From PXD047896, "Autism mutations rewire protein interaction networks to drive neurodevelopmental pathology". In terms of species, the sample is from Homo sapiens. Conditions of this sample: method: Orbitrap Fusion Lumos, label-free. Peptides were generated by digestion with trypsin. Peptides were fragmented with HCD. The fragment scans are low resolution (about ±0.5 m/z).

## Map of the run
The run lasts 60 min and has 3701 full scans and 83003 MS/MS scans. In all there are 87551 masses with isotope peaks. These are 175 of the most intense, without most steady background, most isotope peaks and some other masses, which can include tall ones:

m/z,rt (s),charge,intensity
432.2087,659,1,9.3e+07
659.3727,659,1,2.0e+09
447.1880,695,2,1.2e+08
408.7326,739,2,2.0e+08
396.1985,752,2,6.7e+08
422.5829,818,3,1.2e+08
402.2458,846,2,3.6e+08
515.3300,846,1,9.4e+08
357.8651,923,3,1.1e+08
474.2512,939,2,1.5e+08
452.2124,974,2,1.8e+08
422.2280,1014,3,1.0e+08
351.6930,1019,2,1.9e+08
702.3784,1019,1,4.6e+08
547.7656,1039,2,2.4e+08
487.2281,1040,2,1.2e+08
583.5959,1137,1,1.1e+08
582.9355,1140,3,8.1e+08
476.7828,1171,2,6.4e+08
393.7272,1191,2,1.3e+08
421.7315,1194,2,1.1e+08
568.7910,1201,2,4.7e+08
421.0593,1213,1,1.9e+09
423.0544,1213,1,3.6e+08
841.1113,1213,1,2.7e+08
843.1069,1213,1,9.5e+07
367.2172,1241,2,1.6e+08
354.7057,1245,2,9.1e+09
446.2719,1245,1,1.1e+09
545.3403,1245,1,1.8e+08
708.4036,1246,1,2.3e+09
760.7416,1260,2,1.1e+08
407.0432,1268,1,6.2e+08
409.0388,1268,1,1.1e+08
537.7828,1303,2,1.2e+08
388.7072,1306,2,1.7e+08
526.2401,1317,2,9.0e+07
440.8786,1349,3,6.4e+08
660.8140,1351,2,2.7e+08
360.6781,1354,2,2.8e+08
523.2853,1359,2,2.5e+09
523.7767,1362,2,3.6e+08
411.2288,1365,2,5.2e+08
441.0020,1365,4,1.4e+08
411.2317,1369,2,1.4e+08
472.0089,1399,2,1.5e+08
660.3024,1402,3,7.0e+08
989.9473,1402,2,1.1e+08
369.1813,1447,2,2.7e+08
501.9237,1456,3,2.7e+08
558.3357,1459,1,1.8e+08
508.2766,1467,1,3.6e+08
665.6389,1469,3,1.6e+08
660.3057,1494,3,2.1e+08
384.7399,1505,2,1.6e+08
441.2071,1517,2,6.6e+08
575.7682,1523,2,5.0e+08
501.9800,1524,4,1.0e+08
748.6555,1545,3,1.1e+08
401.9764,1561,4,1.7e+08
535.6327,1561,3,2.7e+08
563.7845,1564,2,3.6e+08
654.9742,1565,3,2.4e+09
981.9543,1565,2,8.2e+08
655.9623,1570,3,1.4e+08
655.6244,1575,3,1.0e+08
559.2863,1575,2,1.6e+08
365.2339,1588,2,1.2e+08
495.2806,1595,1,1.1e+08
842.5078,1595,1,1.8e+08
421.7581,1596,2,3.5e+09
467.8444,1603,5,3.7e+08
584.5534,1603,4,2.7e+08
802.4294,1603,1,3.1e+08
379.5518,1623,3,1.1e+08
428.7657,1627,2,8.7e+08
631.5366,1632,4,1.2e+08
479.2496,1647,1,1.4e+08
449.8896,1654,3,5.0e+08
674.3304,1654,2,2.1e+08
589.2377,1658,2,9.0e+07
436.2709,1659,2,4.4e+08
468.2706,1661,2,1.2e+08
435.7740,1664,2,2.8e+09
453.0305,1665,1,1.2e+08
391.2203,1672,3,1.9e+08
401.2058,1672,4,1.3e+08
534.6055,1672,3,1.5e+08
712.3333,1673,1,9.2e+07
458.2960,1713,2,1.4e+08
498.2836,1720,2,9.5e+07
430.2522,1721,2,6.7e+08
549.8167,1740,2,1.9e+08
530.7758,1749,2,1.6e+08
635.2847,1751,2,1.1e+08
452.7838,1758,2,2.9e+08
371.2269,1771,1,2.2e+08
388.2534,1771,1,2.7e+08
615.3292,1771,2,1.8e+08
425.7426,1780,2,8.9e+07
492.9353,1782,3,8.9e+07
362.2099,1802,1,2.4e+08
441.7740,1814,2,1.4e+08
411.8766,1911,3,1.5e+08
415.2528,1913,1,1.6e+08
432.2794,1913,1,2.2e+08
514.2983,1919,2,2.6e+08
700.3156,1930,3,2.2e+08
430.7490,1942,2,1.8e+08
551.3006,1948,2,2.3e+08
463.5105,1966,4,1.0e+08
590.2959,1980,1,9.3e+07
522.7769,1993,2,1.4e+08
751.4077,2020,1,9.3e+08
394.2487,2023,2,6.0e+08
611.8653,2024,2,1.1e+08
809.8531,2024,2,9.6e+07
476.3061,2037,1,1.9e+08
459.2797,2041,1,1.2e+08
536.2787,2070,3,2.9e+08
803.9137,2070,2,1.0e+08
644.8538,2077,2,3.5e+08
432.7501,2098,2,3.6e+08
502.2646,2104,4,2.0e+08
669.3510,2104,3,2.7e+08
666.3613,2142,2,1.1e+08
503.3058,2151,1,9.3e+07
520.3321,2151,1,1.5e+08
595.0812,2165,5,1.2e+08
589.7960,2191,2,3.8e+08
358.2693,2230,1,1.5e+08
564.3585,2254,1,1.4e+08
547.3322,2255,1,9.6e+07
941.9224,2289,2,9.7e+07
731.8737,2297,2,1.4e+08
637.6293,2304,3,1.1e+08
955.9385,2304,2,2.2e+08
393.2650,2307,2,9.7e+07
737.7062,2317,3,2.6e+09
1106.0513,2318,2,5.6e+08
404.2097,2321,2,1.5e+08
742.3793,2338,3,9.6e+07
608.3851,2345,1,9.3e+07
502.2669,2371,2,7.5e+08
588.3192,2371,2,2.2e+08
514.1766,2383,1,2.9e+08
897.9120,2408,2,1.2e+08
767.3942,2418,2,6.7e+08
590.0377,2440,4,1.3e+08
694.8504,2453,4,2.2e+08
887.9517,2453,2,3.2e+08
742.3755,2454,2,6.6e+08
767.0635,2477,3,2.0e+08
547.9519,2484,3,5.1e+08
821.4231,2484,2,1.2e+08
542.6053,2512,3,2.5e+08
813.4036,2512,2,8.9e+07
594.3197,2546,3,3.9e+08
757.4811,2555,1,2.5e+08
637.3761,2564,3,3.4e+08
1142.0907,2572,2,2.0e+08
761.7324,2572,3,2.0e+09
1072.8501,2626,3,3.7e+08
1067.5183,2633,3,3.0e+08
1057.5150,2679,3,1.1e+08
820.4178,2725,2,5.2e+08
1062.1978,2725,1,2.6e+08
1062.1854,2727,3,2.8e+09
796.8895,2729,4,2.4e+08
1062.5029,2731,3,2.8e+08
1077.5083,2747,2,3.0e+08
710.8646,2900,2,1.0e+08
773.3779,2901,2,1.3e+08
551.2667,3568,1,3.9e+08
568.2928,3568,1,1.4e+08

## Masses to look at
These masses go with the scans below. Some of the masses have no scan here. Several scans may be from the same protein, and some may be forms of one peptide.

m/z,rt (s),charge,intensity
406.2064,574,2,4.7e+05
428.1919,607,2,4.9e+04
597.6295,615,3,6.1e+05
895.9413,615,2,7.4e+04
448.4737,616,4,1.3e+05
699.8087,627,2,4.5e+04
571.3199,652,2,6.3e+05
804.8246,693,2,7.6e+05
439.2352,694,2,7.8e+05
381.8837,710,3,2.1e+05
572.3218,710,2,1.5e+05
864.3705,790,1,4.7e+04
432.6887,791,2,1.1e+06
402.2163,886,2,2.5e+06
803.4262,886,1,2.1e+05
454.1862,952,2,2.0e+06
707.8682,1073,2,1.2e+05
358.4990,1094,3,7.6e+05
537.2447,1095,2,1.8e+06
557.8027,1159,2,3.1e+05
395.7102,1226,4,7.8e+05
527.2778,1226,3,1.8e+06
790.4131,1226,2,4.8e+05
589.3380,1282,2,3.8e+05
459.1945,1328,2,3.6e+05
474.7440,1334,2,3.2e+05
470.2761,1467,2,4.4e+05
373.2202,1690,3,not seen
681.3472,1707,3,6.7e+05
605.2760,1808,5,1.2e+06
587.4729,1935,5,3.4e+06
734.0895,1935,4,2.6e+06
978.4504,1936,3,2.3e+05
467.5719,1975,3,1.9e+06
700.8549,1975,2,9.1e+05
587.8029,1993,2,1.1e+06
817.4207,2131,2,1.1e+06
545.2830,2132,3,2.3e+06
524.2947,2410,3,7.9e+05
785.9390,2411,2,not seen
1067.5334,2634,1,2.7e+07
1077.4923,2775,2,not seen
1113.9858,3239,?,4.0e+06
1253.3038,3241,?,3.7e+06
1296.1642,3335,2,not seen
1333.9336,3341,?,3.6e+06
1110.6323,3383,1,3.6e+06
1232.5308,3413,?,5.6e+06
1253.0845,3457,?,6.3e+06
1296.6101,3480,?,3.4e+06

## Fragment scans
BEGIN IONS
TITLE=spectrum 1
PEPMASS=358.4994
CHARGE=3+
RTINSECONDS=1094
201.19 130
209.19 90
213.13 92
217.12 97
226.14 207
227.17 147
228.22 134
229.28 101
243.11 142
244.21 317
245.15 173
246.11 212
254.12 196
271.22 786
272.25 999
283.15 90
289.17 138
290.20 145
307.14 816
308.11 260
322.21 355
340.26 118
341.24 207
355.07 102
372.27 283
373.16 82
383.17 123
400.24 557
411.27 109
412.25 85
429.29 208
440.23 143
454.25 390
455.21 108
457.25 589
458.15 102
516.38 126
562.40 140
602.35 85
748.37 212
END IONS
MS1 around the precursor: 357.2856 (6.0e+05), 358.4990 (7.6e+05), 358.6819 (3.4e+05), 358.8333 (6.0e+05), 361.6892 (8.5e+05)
Assigned peaks:
y2 +C[Carbamidomethyl]K: 307.14
y3 +F: 454.25
b2 +RN: 271.22
b3 +E: 400.24
b4 +G: 457.25
y2-H2O: 289.17
y2-NH3: 290.20
b2-NH3: 254.12
b3-NH3: 383.17
a2: 243.11
a3: 372.27
y3+i: 455.21
b4+i: 458.15
Match: RNEGYFC[Carbamidomethyl]K
Match confidence: 98%

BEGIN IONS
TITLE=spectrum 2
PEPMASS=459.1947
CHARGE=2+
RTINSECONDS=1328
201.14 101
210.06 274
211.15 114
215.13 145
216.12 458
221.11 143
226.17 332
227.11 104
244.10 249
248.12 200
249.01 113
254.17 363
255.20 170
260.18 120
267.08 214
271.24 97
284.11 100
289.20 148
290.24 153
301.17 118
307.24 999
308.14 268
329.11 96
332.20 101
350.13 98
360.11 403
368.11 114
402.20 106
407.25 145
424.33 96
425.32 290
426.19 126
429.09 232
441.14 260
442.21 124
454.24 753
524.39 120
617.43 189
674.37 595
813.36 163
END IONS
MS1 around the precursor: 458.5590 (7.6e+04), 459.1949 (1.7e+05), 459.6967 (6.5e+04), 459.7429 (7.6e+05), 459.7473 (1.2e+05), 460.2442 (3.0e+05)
Against scan 1, this peptide measures about 156.10 Da lighter. Recurring here: that scan's y2 and y3. Shifted by that mass: scan 1's b3 to 244.10 (b2 here), b4 to 301.17 (b3 here).
Assigned peaks:
y2 +C[Carbamidomethyl]K: 307.24
y3 +F: 454.24
y4 +Y: 617.43
y5 +G: 674.37
y6²⁺ +E: 402.20
b2 +NE: 244.10
b3 +G: 301.17
y2-H2O: 289.20
b2-H2O: 226.17
b3-NH3: 284.11
a2: 216.12
Match: NEGYFC[Carbamidomethyl]K
Match confidence: 99%

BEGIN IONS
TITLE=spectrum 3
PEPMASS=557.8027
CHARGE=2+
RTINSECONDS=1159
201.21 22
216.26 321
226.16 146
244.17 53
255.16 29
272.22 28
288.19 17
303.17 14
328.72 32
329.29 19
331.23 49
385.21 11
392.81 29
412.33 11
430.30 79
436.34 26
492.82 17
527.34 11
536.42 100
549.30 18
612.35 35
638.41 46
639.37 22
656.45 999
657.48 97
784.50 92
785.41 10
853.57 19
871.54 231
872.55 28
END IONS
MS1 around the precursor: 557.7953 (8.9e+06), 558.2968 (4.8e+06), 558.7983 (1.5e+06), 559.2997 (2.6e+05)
Assigned peaks:
y2 +PK: 244.17
y3 +S: 331.23
b2 +SQ: 216.26
b3 +L: 329.29
b4 +T: 430.30
b5 +P: 527.34
b6 +E: 656.45
b7 +K: 784.50
b7²⁺: 392.81
b8 +S: 871.54
b8²⁺: 436.34
y2-H2O: 226.16
b4-H2O: 412.33
b6-H2O: 638.41
b6+i: 657.48
b7+i: 785.41
b8+i: 872.55
Match: SQLTPEKSPK
Match confidence: 90%

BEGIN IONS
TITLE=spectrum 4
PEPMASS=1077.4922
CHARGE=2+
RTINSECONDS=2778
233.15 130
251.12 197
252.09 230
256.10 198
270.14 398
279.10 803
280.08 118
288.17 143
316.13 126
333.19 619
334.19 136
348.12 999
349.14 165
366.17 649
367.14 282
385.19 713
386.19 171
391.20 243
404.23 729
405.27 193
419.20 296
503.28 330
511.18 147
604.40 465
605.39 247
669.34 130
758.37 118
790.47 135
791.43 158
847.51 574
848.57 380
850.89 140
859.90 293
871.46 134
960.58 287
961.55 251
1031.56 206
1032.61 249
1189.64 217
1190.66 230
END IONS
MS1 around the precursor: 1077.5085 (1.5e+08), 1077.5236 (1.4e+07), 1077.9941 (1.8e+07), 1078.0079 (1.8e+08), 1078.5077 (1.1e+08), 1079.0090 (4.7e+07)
Assigned peaks: no assignments
Match: no reliable match

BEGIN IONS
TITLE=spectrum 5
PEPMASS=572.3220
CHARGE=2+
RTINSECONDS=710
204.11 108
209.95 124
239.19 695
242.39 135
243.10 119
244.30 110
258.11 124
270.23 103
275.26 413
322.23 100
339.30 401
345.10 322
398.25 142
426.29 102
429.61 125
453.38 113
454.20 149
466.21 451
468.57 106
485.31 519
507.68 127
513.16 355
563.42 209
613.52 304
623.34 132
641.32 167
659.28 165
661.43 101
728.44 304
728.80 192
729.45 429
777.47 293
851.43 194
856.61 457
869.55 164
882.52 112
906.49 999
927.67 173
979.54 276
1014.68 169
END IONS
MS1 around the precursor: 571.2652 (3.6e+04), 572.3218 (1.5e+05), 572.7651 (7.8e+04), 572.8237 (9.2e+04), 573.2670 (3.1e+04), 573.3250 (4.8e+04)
Assigned peaks:
y2 +KK: 275.26
y4 +PL: 485.31
y5 +Q: 613.52
y6 +D: 728.44
y7 +K: 856.61
y8 +A: 927.67
y9 +S: 1014.68
b6: 659.28
b8 +PL: 869.55
b3-H2O: 270.23
b4-H2O: 398.25
b6-H2O: 641.32
b8-H2O: 851.43
b9-H2O: 979.54
prec-H2O²⁺: 563.42
Match: ESAKDQPLKK
Match confidence: 99%

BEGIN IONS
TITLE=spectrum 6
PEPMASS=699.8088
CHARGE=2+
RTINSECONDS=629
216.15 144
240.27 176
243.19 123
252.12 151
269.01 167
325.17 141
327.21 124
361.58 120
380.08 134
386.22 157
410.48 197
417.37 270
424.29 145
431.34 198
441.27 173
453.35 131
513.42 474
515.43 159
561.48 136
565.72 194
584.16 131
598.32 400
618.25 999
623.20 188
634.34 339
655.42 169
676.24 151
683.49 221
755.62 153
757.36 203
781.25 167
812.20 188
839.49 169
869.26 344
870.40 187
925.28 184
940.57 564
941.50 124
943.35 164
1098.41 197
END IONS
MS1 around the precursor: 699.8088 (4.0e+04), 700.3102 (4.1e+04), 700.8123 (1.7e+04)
Assigned peaks:
y7: 618.25
y9 +GH: 812.20
y10 +G: 869.26
y11 +A: 940.57
y13 +GT: 1098.41
b9: 781.25
b11 +GS: 925.28
y10+i: 870.40
y11+i: 941.50
Match: DGQGTAGGHGSGGGQR
Match confidence: 99%

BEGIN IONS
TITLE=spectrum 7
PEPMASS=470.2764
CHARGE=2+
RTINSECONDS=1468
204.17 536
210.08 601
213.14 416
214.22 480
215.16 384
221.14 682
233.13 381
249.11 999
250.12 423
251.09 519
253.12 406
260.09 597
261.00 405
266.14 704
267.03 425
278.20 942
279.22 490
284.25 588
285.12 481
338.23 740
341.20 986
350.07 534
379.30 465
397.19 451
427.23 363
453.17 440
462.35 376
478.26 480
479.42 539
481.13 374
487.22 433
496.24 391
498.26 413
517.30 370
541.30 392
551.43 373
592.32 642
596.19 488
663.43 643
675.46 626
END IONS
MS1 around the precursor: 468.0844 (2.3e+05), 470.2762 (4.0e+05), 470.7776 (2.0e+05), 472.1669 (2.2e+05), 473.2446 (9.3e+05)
Assigned peaks:
y2 +MK: 278.20
y4 +LA: 462.35
b2 +HQ: 266.14
b3 +L: 379.30
b4 +V: 478.26
Match: HQLVLAMK
Match confidence: 95%

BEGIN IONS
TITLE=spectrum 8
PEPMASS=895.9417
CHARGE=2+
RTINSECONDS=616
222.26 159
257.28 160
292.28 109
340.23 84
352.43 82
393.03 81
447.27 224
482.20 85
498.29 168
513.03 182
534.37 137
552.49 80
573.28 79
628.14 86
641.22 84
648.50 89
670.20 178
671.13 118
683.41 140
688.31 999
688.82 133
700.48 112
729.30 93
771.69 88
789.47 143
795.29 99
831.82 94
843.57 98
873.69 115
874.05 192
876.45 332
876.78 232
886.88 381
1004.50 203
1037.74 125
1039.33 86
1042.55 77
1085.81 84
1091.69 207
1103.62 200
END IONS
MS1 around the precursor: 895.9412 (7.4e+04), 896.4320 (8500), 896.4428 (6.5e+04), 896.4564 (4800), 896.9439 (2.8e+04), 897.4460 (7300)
Assigned peaks:
y4: 447.27
y5 +S: 534.37
y7 +PG: 688.31
y8 +T: 789.47
y9 +S: 876.45
y10 +Q: 1004.50
y11 +S: 1091.69
b2 +KK: 257.28
b6: 700.48
b10: 1103.62
b10²⁺: 552.49
y6-H2O: 573.28
b6-NH3: 683.41
prec-H2O²⁺: 886.88
Match: KKQNSNSQSTPGSSGQR
Match confidence: 99%

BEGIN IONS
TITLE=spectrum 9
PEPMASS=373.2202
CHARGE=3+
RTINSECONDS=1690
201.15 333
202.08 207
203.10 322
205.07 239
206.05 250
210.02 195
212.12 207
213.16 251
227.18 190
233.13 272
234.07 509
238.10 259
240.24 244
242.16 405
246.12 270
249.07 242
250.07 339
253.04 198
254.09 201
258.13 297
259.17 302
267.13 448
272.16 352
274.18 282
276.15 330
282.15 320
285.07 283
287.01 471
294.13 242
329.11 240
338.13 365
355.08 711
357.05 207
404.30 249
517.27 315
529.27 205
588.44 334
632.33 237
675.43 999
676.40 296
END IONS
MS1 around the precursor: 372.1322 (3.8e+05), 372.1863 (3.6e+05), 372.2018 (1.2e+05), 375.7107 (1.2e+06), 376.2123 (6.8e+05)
Assigned peaks:
y2 +EK: 276.15
y3 +K: 404.30
y4 +L: 517.27
y5 +A: 588.44
y6 +S: 675.43
y6²⁺: 338.13
a2: 203.10
y6+i: 676.40
Match: ETVLSALKEK
Match confidence: 99%

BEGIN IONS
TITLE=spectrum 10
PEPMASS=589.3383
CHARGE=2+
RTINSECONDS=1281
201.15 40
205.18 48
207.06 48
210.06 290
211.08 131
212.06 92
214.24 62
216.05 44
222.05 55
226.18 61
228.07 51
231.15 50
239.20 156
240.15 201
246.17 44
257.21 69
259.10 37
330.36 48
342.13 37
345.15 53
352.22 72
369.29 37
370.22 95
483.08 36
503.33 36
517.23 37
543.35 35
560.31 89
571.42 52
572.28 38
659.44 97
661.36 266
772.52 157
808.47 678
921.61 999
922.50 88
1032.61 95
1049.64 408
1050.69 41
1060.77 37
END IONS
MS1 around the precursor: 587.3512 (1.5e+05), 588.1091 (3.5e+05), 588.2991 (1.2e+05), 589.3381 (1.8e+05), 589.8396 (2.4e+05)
Assigned peaks:
y2 +AR: 246.17
y3 +V: 345.15
y5 +NT: 560.31
y6 +T: 661.36
y7 +F: 808.47
y8 +I: 921.61
y9 +Q: 1049.64
b2 +KQ: 257.21
b3 +I: 370.22
b4 +F: 517.23
y2-H2O: 228.07
y5-NH3: 543.35
y9-NH3: 1032.61
b2-H2O: 239.20
b2-NH3: 240.15
b3-H2O: 352.22
a3: 342.13
y8+i: 922.50
y9+i: 1050.69
Match: KQIFTNTVAR
Match confidence: 99%

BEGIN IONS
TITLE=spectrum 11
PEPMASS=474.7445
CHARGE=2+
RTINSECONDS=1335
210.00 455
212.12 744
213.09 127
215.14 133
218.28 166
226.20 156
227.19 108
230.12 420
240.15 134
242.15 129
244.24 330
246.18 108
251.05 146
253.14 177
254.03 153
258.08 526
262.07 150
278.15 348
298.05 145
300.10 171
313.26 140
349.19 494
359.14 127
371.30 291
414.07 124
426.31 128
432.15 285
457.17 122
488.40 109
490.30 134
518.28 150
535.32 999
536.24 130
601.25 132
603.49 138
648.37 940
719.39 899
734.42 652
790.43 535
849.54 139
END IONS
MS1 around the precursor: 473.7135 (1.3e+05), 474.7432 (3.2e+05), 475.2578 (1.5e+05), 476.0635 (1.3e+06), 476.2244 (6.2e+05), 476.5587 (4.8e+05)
Assigned peaks:
y2 +MK: 278.15
y3 +A: 349.19
y5 +GE: 535.32
y6 +L: 648.37
y7 +A: 719.39
y8 +A: 790.43
b3 +ASA: 230.12
y5-NH3: 518.28
b3-H2O: 212.12
y5+i: 536.24
Match: ASAALGEAMK
Match confidence: 99%

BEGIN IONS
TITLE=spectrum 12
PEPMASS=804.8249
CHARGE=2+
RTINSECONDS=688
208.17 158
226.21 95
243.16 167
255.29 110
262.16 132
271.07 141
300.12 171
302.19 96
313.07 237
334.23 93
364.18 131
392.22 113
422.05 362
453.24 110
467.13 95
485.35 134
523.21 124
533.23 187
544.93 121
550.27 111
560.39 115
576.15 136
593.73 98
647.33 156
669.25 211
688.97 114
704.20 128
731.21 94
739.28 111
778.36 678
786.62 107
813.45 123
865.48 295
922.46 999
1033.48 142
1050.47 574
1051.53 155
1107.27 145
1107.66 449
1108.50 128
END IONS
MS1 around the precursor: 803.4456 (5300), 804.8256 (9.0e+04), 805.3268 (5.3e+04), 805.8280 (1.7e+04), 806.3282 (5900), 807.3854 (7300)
Assigned peaks:
y2 +SR: 262.16
y3 +C[Carbamidomethyl]: 422.05
y4 +Q: 550.27
y7 +GGN: 778.36
y8 +S: 865.48
y9 +G: 922.46
y10 +Q: 1050.47
y11 +G: 1107.66
b3 +GGQ: 243.16
b4 +G: 300.12
y4-NH3: 533.23
y5-NH3: 647.33
y10-NH3: 1033.48
b3-NH3: 226.21
b8-H2O: 669.25
y10+i: 1051.53
y11+i: 1108.50
Match: GGQGSN[Deamidated]GQGSGGNQC[Carbamidomethyl]SR
Match confidence: 70%
Competing matches: GGQGSNGQ[Deamidated]GSGGNQC[Carbamidomethyl]SR (confidence 20%)
The peaks do not settle the modification site.

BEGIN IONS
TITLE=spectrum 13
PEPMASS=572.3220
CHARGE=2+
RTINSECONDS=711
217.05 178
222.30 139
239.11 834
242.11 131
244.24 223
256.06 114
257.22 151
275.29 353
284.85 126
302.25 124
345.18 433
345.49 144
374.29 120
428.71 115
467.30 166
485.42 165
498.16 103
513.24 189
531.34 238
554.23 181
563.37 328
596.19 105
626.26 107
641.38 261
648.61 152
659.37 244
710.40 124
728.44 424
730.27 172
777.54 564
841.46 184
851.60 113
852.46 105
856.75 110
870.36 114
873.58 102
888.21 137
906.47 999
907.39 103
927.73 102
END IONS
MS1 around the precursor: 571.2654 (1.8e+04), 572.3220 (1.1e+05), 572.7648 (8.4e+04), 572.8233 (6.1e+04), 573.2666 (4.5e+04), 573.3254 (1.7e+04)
Same precursor as scan 5 and at about the same time. The peaks in common include that scan's b6, y2, y4, y6 and y8.
Assigned peaks:
y2 +KK: 275.29
y4 +PL: 485.42
y6 +DQ: 728.44
y8 +AK: 927.73
b2 +ES: 217.05
b5 +AKD: 531.34
b6 +Q: 659.37
y2-H2O: 257.22
y4-H2O: 467.30
b5-H2O: 513.24
b6-H2O: 641.38
a8: 841.46
prec-H2O²⁺: 563.37
Match: ESAKDQPLKK
Match confidence: 99%

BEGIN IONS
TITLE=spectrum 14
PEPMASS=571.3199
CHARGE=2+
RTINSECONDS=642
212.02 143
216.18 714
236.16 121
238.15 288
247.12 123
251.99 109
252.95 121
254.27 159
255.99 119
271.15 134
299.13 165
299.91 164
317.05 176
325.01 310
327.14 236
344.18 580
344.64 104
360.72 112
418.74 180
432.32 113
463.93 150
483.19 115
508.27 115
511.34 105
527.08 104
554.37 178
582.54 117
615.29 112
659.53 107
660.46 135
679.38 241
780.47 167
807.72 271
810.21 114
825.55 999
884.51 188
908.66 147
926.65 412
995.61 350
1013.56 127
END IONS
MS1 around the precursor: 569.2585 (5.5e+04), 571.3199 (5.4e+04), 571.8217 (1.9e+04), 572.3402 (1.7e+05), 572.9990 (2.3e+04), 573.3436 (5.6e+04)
Assigned peaks:
y7: 825.55
y8 +T: 926.65
y8²⁺: 463.93
b2 +SQ: 216.18
b9: 995.61
b3-H2O: 299.13
Match: SQTPERPAKK
Match confidence: 65%

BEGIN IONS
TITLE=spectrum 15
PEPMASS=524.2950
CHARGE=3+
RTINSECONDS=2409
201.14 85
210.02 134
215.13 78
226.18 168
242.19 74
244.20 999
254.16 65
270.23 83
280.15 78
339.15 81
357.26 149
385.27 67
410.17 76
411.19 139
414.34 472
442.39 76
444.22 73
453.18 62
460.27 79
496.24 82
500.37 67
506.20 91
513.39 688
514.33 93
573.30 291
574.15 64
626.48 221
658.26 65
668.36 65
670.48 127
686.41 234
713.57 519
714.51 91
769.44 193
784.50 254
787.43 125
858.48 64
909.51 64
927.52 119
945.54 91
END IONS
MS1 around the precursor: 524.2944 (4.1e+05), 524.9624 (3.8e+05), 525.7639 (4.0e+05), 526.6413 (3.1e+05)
Assigned peaks:
y2 +PK: 244.20
y3 +L: 357.26
y4 +G: 414.34
y5 +V: 513.39
y6 +L: 626.48
y7 +S: 713.57
y8 +A: 784.50
b4: 444.22
b5 +E: 573.30
b6 +L: 686.41
b7 +T: 787.43
b8 +A: 858.48
b9 +S: 945.54
y2-H2O: 226.18
b6-H2O: 668.36
b7-H2O: 769.44
b7-H2O²⁺: 385.27
b9-H2O: 927.52
y5+i: 514.33
b5+i: 574.15
y7+i: 714.51
Match: DAKEELTASLVGLPK
Match confidence: 99%

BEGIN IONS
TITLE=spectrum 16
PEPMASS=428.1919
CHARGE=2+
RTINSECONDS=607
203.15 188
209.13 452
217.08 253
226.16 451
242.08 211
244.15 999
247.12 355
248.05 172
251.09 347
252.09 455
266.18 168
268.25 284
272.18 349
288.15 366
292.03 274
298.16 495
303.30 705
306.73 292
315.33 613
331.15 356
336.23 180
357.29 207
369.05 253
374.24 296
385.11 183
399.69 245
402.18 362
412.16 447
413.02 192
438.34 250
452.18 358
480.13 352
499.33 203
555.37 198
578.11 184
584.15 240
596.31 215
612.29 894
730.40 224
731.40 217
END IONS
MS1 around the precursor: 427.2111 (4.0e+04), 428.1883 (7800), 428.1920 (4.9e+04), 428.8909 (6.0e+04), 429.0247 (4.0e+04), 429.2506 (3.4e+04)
Assigned peaks:
y3 +APK: 315.33
y4 +H: 452.18
y5 +C[Carbamidomethyl]: 612.29
y7²⁺ +GE: 399.69
y2-H2O or b3-H2O: 226.16
y2 or b3: 244.15
y5²⁺ or b6²⁺: 306.73
Match: GGEC[Carbamidomethyl]HAPK
Match confidence: 98%

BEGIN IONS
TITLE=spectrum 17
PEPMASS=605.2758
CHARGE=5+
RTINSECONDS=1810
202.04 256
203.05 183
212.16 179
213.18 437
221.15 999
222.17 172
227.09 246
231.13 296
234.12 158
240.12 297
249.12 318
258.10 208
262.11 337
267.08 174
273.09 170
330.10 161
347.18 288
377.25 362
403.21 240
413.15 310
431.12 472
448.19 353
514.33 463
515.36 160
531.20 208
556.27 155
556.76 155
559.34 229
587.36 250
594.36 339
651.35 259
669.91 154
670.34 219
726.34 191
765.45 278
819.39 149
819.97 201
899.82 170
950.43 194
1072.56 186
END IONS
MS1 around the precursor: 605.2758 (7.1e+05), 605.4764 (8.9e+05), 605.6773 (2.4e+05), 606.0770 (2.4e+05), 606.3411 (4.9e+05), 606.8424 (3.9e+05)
Assigned peaks:
y3 +TEK: 377.25
y4 +H: 514.33
y5 +H: 651.35
y6 +N: 765.45
y9 +GLH: 1072.56
y11²⁺ +HE: 669.91
y12²⁺ +L: 726.34
y14²⁺ +SV: 819.39
y15²⁺ +C[Carbamidomethyl]: 899.82
y16²⁺ +T: 950.43
b2 +ET: 231.13
b2-H2O: 213.18
b3-H2O: 431.12
b4-H2O: 559.34
y2-H2O or y4²⁺: 258.10
y4+i: 515.36
Match: ETW[Dioxidation]QQGNTFTC[Carbamidomethyl]SVLHEGLHNHHTEK
Match confidence: 40%

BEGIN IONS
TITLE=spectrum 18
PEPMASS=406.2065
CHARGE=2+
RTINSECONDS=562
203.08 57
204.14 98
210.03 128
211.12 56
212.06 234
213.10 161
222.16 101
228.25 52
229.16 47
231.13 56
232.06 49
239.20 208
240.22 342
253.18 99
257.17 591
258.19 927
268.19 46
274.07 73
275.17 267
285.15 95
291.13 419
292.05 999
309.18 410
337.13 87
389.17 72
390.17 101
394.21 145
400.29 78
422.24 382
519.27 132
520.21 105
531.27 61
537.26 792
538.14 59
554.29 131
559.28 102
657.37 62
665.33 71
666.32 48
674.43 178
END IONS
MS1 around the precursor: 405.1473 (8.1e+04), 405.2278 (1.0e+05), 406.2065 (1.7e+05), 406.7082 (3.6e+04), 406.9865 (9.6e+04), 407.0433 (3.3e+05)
Assigned peaks:
y2 +QK: 275.17
y3 +D: 390.17
y6 +GNL: 674.43
b3 +HGN: 309.18
b4 +L: 422.24
b5 +D: 537.26
b6 +Q: 665.33
y2-H2O: 257.17
y2-NH3: 258.19
y6-NH3: 657.37
b3-H2O: 291.13
b3-NH3: 292.05
b5-H2O: 519.27
a4: 394.21
b5+i: 538.14
Match: HGNLDQK
Match confidence: 98%

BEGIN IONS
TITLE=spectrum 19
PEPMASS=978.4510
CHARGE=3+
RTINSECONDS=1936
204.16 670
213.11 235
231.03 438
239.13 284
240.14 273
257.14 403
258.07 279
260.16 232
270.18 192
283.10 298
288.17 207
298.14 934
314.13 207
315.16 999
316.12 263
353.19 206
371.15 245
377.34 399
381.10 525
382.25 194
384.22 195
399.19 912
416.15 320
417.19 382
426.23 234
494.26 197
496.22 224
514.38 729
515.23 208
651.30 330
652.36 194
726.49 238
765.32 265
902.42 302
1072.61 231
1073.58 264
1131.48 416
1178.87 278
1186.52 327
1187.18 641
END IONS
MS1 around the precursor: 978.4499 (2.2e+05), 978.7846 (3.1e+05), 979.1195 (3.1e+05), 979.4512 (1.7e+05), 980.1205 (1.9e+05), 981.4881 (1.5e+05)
Assigned peaks:
y3 +TEK: 377.34
y4 +H: 514.38
y5 +H: 651.30
y6 +N: 765.32
y7 +H: 902.42
y9 +GL: 1072.61
y12²⁺ +LHE: 726.49
y20²⁺: 1131.48
b2 +ET: 231.03
b3 +W: 417.19
y4-H2O: 496.22
b2-H2O: 213.11
b3-H2O: 399.19
y4+i: 515.23
Match: ETWQQGNTFTCSVLHEGLHNHHTEK
Match confidence: 90%

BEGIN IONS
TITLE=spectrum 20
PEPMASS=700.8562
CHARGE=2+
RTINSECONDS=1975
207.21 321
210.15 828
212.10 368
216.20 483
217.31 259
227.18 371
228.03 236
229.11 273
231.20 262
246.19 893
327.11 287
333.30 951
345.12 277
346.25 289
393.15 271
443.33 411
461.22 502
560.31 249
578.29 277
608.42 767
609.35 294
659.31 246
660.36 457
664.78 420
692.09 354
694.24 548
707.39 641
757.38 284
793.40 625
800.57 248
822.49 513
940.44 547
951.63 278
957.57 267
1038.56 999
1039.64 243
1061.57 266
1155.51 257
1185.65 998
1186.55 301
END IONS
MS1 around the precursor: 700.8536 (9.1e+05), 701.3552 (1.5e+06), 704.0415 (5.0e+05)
Assigned peaks:
y2 +VK: 246.19
y3 +S: 333.30
y4 +Q: 461.22
y5 +F: 608.42
y6 +V: 707.39
y7 +D: 822.49
y8 +E: 951.63
y9 +S: 1038.56
y10 +F: 1185.65
b2 +KS: 216.20
b6: 694.24
b7 +V: 793.40
b8 +F: 940.44
b10 +QS: 1155.51
b10²⁺: 578.29
y2-NH3: 229.11
y4-H2O: 443.33
b3-NH3: 346.25
b3-H2O or y6-H2O²⁺: 345.12
prec-H2O²⁺: 692.09
y5+i: 609.35
y9+i: 1039.64
y10+i: 1186.55
Match: KSFSEDVFQSVK
Match confidence: 99%

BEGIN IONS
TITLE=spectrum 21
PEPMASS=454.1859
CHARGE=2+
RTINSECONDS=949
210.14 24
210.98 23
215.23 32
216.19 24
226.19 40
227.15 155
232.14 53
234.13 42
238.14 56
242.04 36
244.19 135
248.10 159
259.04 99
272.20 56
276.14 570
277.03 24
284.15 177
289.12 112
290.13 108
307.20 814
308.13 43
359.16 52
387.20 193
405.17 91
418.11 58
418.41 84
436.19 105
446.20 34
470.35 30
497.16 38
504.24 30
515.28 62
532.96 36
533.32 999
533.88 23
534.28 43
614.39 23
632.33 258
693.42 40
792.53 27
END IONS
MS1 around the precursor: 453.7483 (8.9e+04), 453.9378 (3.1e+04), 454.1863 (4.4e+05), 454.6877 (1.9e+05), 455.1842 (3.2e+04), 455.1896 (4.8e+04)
Assigned peaks:
y2 +C[Carbamidomethyl]K: 307.20
y3 +E: 436.19
y4 +P: 533.32
y5 +V: 632.33
y6 +C[Carbamidomethyl]: 792.53
b2 +DC[Carbamidomethyl]: 276.14
y2-H2O: 289.12
y4-H2O: 515.28
y5-H2O: 614.39
b2-NH3: 259.04
a2: 248.10
Match: DC[Carbamidomethyl]VPEC[Carbamidomethyl]K
Match confidence: 99%

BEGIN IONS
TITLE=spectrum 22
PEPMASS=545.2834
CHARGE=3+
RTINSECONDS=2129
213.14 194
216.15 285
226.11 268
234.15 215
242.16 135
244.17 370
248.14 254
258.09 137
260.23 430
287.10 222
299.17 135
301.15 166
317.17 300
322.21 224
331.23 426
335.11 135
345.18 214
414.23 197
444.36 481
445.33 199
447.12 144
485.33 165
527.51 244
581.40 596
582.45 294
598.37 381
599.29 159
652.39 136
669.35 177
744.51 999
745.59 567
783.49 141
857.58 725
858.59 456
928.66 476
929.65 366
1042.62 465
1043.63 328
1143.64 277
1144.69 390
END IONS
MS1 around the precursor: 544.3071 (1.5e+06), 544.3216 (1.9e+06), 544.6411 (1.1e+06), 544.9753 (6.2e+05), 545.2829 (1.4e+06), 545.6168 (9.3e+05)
Assigned peaks:
y2 +IK: 260.23
y4 +LA: 444.36
y5 +H: 581.40
y6 +Y: 744.51
y7 +L: 857.58
y8 +A: 928.66
y9 +N: 1042.62
y10 +T: 1143.64
b3 +GVS: 244.17
b10²⁺: 527.51
y2-H2O: 242.16
b3-H2O: 226.11
a3: 216.15
y3 or b4: 331.23
y11²⁺ or b12²⁺: 652.39
y4+i: 445.33
y5+i: 582.45
y6+i: 745.59
y7+i: 858.59
y9+i: 1043.63
Match: GVSSC[Carbamidomethyl]TNALYHLAIK
Match confidence: 99%

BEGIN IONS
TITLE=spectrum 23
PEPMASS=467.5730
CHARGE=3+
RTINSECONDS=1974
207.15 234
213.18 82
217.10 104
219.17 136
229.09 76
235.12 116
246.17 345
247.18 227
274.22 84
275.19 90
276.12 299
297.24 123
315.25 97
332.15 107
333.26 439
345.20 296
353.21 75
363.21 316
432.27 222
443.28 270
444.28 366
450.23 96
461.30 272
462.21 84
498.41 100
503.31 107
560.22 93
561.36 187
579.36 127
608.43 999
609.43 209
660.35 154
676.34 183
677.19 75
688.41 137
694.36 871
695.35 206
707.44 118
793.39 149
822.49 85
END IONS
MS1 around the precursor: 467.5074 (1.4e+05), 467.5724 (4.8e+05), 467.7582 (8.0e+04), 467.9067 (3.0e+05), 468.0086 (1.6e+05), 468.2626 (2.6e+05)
Same neutral mass as scan 20, at another charge and at about the same time. Shared peaks include scan 20's b6, b7, y2, y3, y4, y5, y6 and y7.
Assigned peaks:
y2 +VK: 246.17
y3 +S: 333.26
y4 +Q: 461.30
y5 +F: 608.43
y6 +V: 707.44
y7 +D: 822.49
b3 +KSF: 363.21
b4 +S: 450.23
b5 +E: 579.36
b6 +D: 694.36
b7 +V: 793.39
y2-NH3: 229.09
y3-H2O: 315.25
y4-H2O: 443.28
y4-NH3: 444.28
b4-H2O: 432.27
b5-H2O: 561.36
b6-H2O: 676.34
b3-H2O or y6-H2O²⁺: 345.20
y4+i: 462.21
y5+i: 609.43
b6-H2O+i: 677.19
b6+i: 695.35
Match: KSFSEDVFQSVK
Match confidence: 99%

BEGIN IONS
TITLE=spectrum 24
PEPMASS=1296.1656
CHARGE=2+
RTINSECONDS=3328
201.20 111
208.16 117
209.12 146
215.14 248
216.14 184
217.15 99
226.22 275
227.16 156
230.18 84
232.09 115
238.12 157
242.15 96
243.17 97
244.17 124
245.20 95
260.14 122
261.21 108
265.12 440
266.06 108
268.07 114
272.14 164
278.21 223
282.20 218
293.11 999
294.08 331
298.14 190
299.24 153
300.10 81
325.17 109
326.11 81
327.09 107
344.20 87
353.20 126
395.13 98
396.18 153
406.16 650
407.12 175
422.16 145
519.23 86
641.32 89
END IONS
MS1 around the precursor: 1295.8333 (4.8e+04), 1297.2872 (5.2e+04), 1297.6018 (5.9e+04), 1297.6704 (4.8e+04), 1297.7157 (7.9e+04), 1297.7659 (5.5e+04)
Assigned peaks: no assignments
Match: no reliable match

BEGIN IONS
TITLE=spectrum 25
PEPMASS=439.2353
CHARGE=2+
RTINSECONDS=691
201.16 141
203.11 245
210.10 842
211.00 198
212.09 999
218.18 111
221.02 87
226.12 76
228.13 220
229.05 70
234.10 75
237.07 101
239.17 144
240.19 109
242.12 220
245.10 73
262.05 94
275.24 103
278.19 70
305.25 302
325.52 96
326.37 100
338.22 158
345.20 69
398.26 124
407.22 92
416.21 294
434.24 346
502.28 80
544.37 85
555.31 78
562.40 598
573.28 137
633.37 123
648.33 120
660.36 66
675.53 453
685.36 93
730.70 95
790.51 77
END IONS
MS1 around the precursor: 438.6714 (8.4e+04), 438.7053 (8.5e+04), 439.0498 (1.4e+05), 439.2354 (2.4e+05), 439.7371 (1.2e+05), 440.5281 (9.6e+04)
Assigned peaks:
y2 +AK: 218.18
y3 +S: 305.25
y4 +E: 434.24
y5 +K: 562.40
y6 +L: 675.53
y6²⁺: 338.22
y7 +D: 790.51
b2 +SD: 203.11
b5 +LKE: 573.28
b6 +S: 660.36
y2-NH3: 201.16
y4-H2O: 416.21
y5-H2O: 544.37
b5-H2O: 555.31
Match: SDLKESAK
Match confidence: 99%

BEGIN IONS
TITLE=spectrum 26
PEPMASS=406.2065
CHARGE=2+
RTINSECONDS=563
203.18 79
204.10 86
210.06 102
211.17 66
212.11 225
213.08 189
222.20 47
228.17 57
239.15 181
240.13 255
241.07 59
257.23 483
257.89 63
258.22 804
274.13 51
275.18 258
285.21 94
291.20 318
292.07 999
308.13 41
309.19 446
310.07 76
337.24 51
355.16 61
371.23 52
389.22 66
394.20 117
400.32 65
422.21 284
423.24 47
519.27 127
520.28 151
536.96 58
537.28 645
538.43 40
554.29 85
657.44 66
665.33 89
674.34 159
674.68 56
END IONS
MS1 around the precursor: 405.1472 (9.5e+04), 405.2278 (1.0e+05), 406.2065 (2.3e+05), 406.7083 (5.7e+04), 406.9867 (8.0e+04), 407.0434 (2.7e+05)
The same precursor as scan 18 and at about the same time. Recurring here: that scan's b3, b4, b5, b6, y2 and y6.
Assigned peaks:
y2 +QK: 275.18
y6: 674.34
b3 +HGN: 309.19
b4 +L: 422.21
b5 +D: 537.28
b6 +Q: 665.33
y2-H2O: 257.23
y6-NH3: 657.44
b3-H2O: 291.20
b3-NH3: 292.07
b5-H2O: 519.27
b5-NH3: 520.28
a4: 394.20
b4+i: 423.24
b5+i: 538.43
Match: HGNLDQK
Match confidence: 98%

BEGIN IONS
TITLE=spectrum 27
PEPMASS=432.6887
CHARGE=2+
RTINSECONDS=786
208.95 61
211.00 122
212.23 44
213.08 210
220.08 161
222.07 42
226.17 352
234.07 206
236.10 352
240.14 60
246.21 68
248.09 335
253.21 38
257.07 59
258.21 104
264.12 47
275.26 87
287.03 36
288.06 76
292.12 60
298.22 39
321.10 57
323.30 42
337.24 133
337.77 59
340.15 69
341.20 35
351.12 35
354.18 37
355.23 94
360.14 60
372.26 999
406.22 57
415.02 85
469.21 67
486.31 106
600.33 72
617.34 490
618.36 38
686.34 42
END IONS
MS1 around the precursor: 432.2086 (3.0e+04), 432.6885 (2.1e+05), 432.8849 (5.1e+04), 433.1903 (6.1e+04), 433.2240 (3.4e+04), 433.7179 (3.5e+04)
Assigned peaks:
y2 +QK: 275.26
y3 +P: 372.26
y4 +N: 486.31
y5 +M: 617.34
b2 +SC[Carbamidomethyl]: 248.09
y2-NH3: 258.21
y3-H2O: 354.18
y3-NH3: 355.23
y4-NH3: 469.21
y5-NH3: 600.33
a2: 220.08
a3: 351.12
y5+i: 618.36
Match: SC[Carbamidomethyl]MNPQK
Match confidence: 99%

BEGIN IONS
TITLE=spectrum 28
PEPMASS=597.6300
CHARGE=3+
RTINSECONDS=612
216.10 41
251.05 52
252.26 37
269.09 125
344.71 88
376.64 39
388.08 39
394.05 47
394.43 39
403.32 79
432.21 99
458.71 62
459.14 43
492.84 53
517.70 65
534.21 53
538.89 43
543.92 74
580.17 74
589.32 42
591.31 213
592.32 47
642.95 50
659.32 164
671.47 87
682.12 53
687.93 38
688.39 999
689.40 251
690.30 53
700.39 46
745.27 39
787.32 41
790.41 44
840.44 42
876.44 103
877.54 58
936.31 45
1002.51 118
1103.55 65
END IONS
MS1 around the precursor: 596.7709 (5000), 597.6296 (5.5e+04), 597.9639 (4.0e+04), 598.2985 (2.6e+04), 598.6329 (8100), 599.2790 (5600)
The same neutral mass as scan 8, in a different charge state and at about the same time. Recurring here: scan 8's b6, b10, y5, y7 and y9.
Assigned peaks:
y5: 534.21
y6 +G: 591.31
y7 +P: 688.39
y7²⁺: 344.71
y9 +ST: 876.44
b6: 700.39
b7 +S: 787.32
b9 +QS: 1002.51
b10 +T: 1103.55
y7-NH3: 671.47
b9-H2O²⁺: 492.84
y6+i: 592.32
y7+i: 689.40
y9+i: 877.54
Match: KKQNSNSQSTPGSSGQR
Match confidence: 99%

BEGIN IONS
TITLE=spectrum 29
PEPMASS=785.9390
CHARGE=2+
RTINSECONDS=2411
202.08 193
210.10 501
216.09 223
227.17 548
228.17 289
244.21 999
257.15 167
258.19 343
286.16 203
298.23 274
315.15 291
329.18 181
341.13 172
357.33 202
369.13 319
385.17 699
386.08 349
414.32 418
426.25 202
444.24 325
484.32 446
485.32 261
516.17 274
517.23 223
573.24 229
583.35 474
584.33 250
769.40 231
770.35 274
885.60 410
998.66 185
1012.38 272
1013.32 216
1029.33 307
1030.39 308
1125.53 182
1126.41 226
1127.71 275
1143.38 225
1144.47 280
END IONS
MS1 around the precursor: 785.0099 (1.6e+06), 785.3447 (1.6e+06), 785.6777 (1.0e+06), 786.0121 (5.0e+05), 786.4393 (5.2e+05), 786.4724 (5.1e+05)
Same neutral mass as scan 15, in a different charge state and at about the same time. Recurring here: scan 15's b4, b5, y2, y3 and y4.
Assigned peaks:
y2 +PK: 244.21
y3 +L: 357.33
y4 +G: 414.32
y9: 885.60
y10 +L: 998.66
y11 +E: 1127.71
b3 +DAK: 315.15
b4 +E: 444.24
b5 +E: 573.24
y2-NH3: 227.17
b3-NH3: 298.23
b4-H2O: 426.25
b7-H2O: 769.40
b7-NH3: 770.35
Match: DAKEELTASLVGLPK
Match confidence: 99%

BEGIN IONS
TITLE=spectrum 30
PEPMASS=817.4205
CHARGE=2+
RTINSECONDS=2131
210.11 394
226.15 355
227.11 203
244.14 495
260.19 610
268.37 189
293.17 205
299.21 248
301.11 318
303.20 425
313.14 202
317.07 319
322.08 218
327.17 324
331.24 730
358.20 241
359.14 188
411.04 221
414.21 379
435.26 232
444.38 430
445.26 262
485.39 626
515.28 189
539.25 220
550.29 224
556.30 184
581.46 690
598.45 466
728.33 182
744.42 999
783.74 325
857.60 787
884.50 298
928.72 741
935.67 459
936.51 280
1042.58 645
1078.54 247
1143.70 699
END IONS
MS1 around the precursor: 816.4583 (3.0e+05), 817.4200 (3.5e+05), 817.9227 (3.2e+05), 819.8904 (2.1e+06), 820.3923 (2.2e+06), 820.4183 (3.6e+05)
The same neutral mass as scan 22, in a different charge state and at about the same time. The peaks in common include scan 22's y2, y4, y5, y6, y7, y8, y9 and y10.
Assigned peaks:
y2 +IK: 260.19
y4 +LA: 444.38
y5 +H: 581.46
y6 +Y: 744.42
y7 +L: 857.60
y8 +A: 928.72
y9 +N: 1042.58
y10 +T: 1143.70
b3 +GVS: 244.14
b3-H2O: 226.15
b4-H2O: 313.14
a4: 303.20
y3 or b4: 331.24
Match: GVSSC[Carbamidomethyl]TNALYHLAIK
Match confidence: 99%

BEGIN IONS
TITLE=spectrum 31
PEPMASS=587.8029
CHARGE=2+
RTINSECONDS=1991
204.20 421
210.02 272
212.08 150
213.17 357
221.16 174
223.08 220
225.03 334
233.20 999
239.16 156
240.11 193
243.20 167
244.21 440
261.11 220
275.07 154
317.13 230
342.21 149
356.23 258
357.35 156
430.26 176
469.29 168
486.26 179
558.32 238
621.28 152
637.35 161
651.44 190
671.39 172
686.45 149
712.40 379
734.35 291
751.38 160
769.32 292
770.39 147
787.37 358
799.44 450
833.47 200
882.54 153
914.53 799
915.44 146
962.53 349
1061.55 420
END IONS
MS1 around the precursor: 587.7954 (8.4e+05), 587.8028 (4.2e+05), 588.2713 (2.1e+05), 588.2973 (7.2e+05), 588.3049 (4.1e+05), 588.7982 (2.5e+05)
Assigned peaks:
y2 +PK: 244.21
y4 +EL: 486.26
y6 +PE: 712.40
y7 +S: 799.44
y8 +D: 914.53
y9 +F: 1061.55
b2 +IF: 261.11
y4-NH3: 469.29
b2-H2O: 243.20
b6-H2O: 671.39
a2: 233.20
y8+i: 915.44
Match: IFDSPEELPK
Match confidence: 95%

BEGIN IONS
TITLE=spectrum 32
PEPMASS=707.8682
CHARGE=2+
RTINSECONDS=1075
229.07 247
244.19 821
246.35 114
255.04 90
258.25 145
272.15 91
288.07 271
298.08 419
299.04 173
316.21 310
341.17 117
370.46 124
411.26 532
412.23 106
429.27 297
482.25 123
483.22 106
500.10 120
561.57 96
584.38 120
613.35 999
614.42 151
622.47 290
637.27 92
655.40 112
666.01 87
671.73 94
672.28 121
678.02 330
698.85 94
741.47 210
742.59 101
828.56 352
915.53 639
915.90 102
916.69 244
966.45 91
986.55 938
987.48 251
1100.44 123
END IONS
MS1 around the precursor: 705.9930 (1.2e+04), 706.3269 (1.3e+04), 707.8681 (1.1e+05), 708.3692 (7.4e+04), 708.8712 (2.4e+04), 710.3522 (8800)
Assigned peaks:
y2 +PK: 244.19
y6: 613.35
y7 +K: 741.47
y8 +S: 828.56
y9 +S: 915.53
y10 +A: 986.55
y13²⁺ +GSL: 622.47
b2 +[Carbamyl]-QG: 229.07
b3 +S: 316.21
b4 +L: 429.27
y3-NH3: 341.17
b3-H2O: 298.08
b4-H2O: 411.26
b5-H2O: 482.25
a3: 288.07
prec-H2O²⁺: 698.85
y6+i: 614.42
y7+i: 742.59
y10+i: 987.48
Match: [Carbamyl]-QGSLASSKPASNPK
Match confidence: 85%

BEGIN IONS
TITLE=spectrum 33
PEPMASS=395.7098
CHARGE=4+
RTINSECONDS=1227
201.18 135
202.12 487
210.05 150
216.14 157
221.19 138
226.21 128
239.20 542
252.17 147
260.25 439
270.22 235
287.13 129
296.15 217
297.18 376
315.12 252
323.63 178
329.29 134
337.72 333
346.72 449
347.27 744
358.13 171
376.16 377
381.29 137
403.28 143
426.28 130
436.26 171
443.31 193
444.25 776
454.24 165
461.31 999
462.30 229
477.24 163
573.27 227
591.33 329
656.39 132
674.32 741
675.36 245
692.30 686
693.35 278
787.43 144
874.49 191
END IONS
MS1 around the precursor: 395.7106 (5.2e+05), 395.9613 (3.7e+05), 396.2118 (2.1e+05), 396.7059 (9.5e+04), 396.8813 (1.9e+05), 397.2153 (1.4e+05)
Assigned peaks:
y2 +IK: 260.25
y3 +S: 347.27
y4 +N: 461.31
b2 +TH: 239.20
b3 +H: 376.16
b4 +T: 477.24
b5 +N: 591.33
b5²⁺: 296.15
b6 +T: 692.30
b6²⁺: 346.72
b7²⁺ +L: 403.28
y3-H2O: 329.29
y4-H2O: 443.31
b2-H2O: 221.19
b3-H2O: 358.13
b5-H2O: 573.27
b6-H2O: 674.32
b7-H2O: 787.43
b8-H2O: 874.49
y4+i: 462.30
b6+i: 693.35
Match: THHTNTLSNINSIK
Match confidence: 99%

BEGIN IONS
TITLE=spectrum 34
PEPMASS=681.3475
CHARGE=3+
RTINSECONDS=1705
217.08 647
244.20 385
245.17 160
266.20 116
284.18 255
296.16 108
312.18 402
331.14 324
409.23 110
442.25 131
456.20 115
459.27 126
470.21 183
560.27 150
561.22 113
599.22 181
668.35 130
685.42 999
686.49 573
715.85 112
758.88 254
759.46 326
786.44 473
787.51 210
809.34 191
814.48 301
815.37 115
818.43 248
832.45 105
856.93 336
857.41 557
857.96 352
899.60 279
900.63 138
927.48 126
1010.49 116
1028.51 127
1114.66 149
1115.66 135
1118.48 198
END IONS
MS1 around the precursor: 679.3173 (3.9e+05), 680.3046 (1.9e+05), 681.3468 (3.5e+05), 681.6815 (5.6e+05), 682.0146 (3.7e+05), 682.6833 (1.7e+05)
Assigned peaks:
y2 +PK: 244.20
y3 +S: 331.14
y4 +K: 459.27
y6 +PE: 685.42
y7 +T: 786.44
y8 +L: 899.60
y10 +SQ: 1114.66
y13²⁺ +GEE: 715.85
y14²⁺ +S: 758.88
y16²⁺ +PV: 857.41
b2 +ES: 217.08
y4-NH3: 442.25
y6-NH3: 668.35
b3-H2O: 312.18
b4-H2O: 409.23
y6+i: 686.49
y7+i: 787.51
y8+i: 900.63
Match: ESLPVSGEESQLTPEKSPK
Match confidence: 99%

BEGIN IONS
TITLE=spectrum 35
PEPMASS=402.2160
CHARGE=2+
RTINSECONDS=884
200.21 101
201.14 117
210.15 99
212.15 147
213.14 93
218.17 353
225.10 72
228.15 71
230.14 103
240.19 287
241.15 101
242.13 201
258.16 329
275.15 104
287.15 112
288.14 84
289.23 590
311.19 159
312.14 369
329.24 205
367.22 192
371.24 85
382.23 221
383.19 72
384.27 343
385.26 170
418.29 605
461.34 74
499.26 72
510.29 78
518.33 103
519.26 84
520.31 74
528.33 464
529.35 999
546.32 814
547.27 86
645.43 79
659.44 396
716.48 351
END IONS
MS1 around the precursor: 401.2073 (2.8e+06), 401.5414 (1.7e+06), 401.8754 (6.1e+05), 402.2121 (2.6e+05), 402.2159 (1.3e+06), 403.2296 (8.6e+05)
Assigned peaks:
y2 +AK: 218.17
y3 +A: 289.23
y4 +E: 418.29
y5 +Q: 546.32
y6 +L: 659.44
y7 +G: 716.48
b3 +SGL: 258.16
y2-H2O: 200.21
y2-NH3: 201.14
b3-H2O: 240.19
a3: 230.14
y5+i: 547.27
Match: SGLQEAAK
Match confidence: 99%

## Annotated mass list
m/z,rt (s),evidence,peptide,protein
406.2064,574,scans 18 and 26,HGNLDQK,AKAP11
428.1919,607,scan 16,GGEC[Carbamidomethyl]HAPK,RNF25
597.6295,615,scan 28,KKQNSNSQSTPGSSGQR,POM121 (or a close relative)
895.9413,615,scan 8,KKQNSNSQSTPGSSGQR,POM121 (or a close relative)
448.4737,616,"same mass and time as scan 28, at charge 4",KKQNSNSQSTPGSSGQR,POM121 (or a close relative)
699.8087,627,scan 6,DGQGTAGGHGSGGGQR,IRS4
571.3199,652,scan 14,SQTPERPAKK (uncertain),"POM121 (or a close relative), if the peptide is right"
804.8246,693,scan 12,GGQGSN[Deamidated]GQGSGGNQC[Carbamidomethyl]SR (site uncertain),IRS4
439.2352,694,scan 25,SDLKESAK,AKAP11
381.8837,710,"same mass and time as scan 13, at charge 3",ESAKDQPLKK,AKAP11
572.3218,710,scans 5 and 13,ESAKDQPLKK,AKAP11
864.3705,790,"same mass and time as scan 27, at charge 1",SC[Carbamidomethyl]MNPQK,AKAP11
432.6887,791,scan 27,SC[Carbamidomethyl]MNPQK,AKAP11
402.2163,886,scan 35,SGLQEAAK,AKAP11
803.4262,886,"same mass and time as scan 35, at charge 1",SGLQEAAK,AKAP11
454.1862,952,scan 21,DC[Carbamidomethyl]VPEC[Carbamidomethyl]K,AKAP11
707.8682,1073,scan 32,[Carbamyl]-QGSLASSKPASNPK,AKAP11
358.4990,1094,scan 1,RNEGYFC[Carbamidomethyl]K,AKAP11
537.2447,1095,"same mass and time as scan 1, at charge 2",RNEGYFC[Carbamidomethyl]K,AKAP11
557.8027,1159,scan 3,SQLTPEKSPK,AKAP11
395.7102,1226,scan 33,THHTNTLSNINSIK,AKAP11
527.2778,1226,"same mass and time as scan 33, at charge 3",THHTNTLSNINSIK,AKAP11
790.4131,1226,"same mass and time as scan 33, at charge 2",THHTNTLSNINSIK,AKAP11
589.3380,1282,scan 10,KQIFTNTVAR,AKAP11
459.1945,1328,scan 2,NEGYFC[Carbamidomethyl]K,AKAP11
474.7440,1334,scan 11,ASAALGEAMK,TTC28
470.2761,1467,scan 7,HQLVLAMK,TTC28
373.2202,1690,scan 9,ETVLSALKEK,POM121 (or a close relative)
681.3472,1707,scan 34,ESLPVSGEESQLTPEKSPK,AKAP11
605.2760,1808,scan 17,ETW[Dioxidation]QQGNTFTC[Carbamidomethyl]SVLHEGLHNHHTEK (only a guess),-
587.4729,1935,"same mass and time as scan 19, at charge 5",ETWQQGNTFTCSVLHEGLHNHHTEK,-
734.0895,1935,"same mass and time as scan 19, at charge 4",ETWQQGNTFTCSVLHEGLHNHHTEK,-
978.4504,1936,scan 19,ETWQQGNTFTCSVLHEGLHNHHTEK,-
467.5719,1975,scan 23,KSFSEDVFQSVK,AKAP11
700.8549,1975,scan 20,KSFSEDVFQSVK,AKAP11
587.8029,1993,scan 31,IFDSPEELPK,NUP214
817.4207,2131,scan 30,GVSSC[Carbamidomethyl]TNALYHLAIK,AKAP11
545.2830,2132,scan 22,GVSSC[Carbamidomethyl]TNALYHLAIK,AKAP11
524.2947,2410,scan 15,DAKEELTASLVGLPK,AKAP11
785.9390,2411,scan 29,DAKEELTASLVGLPK,AKAP11
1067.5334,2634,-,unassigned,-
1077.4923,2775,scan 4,unassigned,-
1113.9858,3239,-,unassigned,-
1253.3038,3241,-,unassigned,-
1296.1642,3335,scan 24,unassigned,-
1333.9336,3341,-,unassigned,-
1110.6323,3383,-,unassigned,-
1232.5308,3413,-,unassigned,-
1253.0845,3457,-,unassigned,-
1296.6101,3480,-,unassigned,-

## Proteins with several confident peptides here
- Scans 1, 2, 3, 5, 10, 13, 15, 18, 20, 21, 22, 23, 25, 26, 27, 29, 30, 32, 33, 34 and 35: 16 peptides of A-kinase anchor protein 11 (AKAP11, Q9UKA4). These scans cover residues 17-28, 394-400, 506-519, 530-536, 572-586, 636-645, 969-987, 1005-1011, 1034-1047, 1378-1385, 1429-1436, 1468-1482 and 1609-1622 of its 1901 residues.
- Scans 6 and 12: 2 peptides of Insulin receptor substrate 4 (IRS4, O14654). These scans cover residues 531-563 of its 1257 residues.
- Scans 7 and 11: 2 peptides of Tetratricopeptide repeat protein 28 (TTC28, Q96AY4). These scans cover residues 299-306 and 1682-1691 of its 2481 residues.
- Scans 8, 9 and 28: 2 peptides of Nuclear envelope pore membrane protein POM 121 (POM121, Q96HA1). These scans cover residues 310-319 and 488-504 of its 1249 residues. Each could also come from a close relative. Scan 14 may belong here too.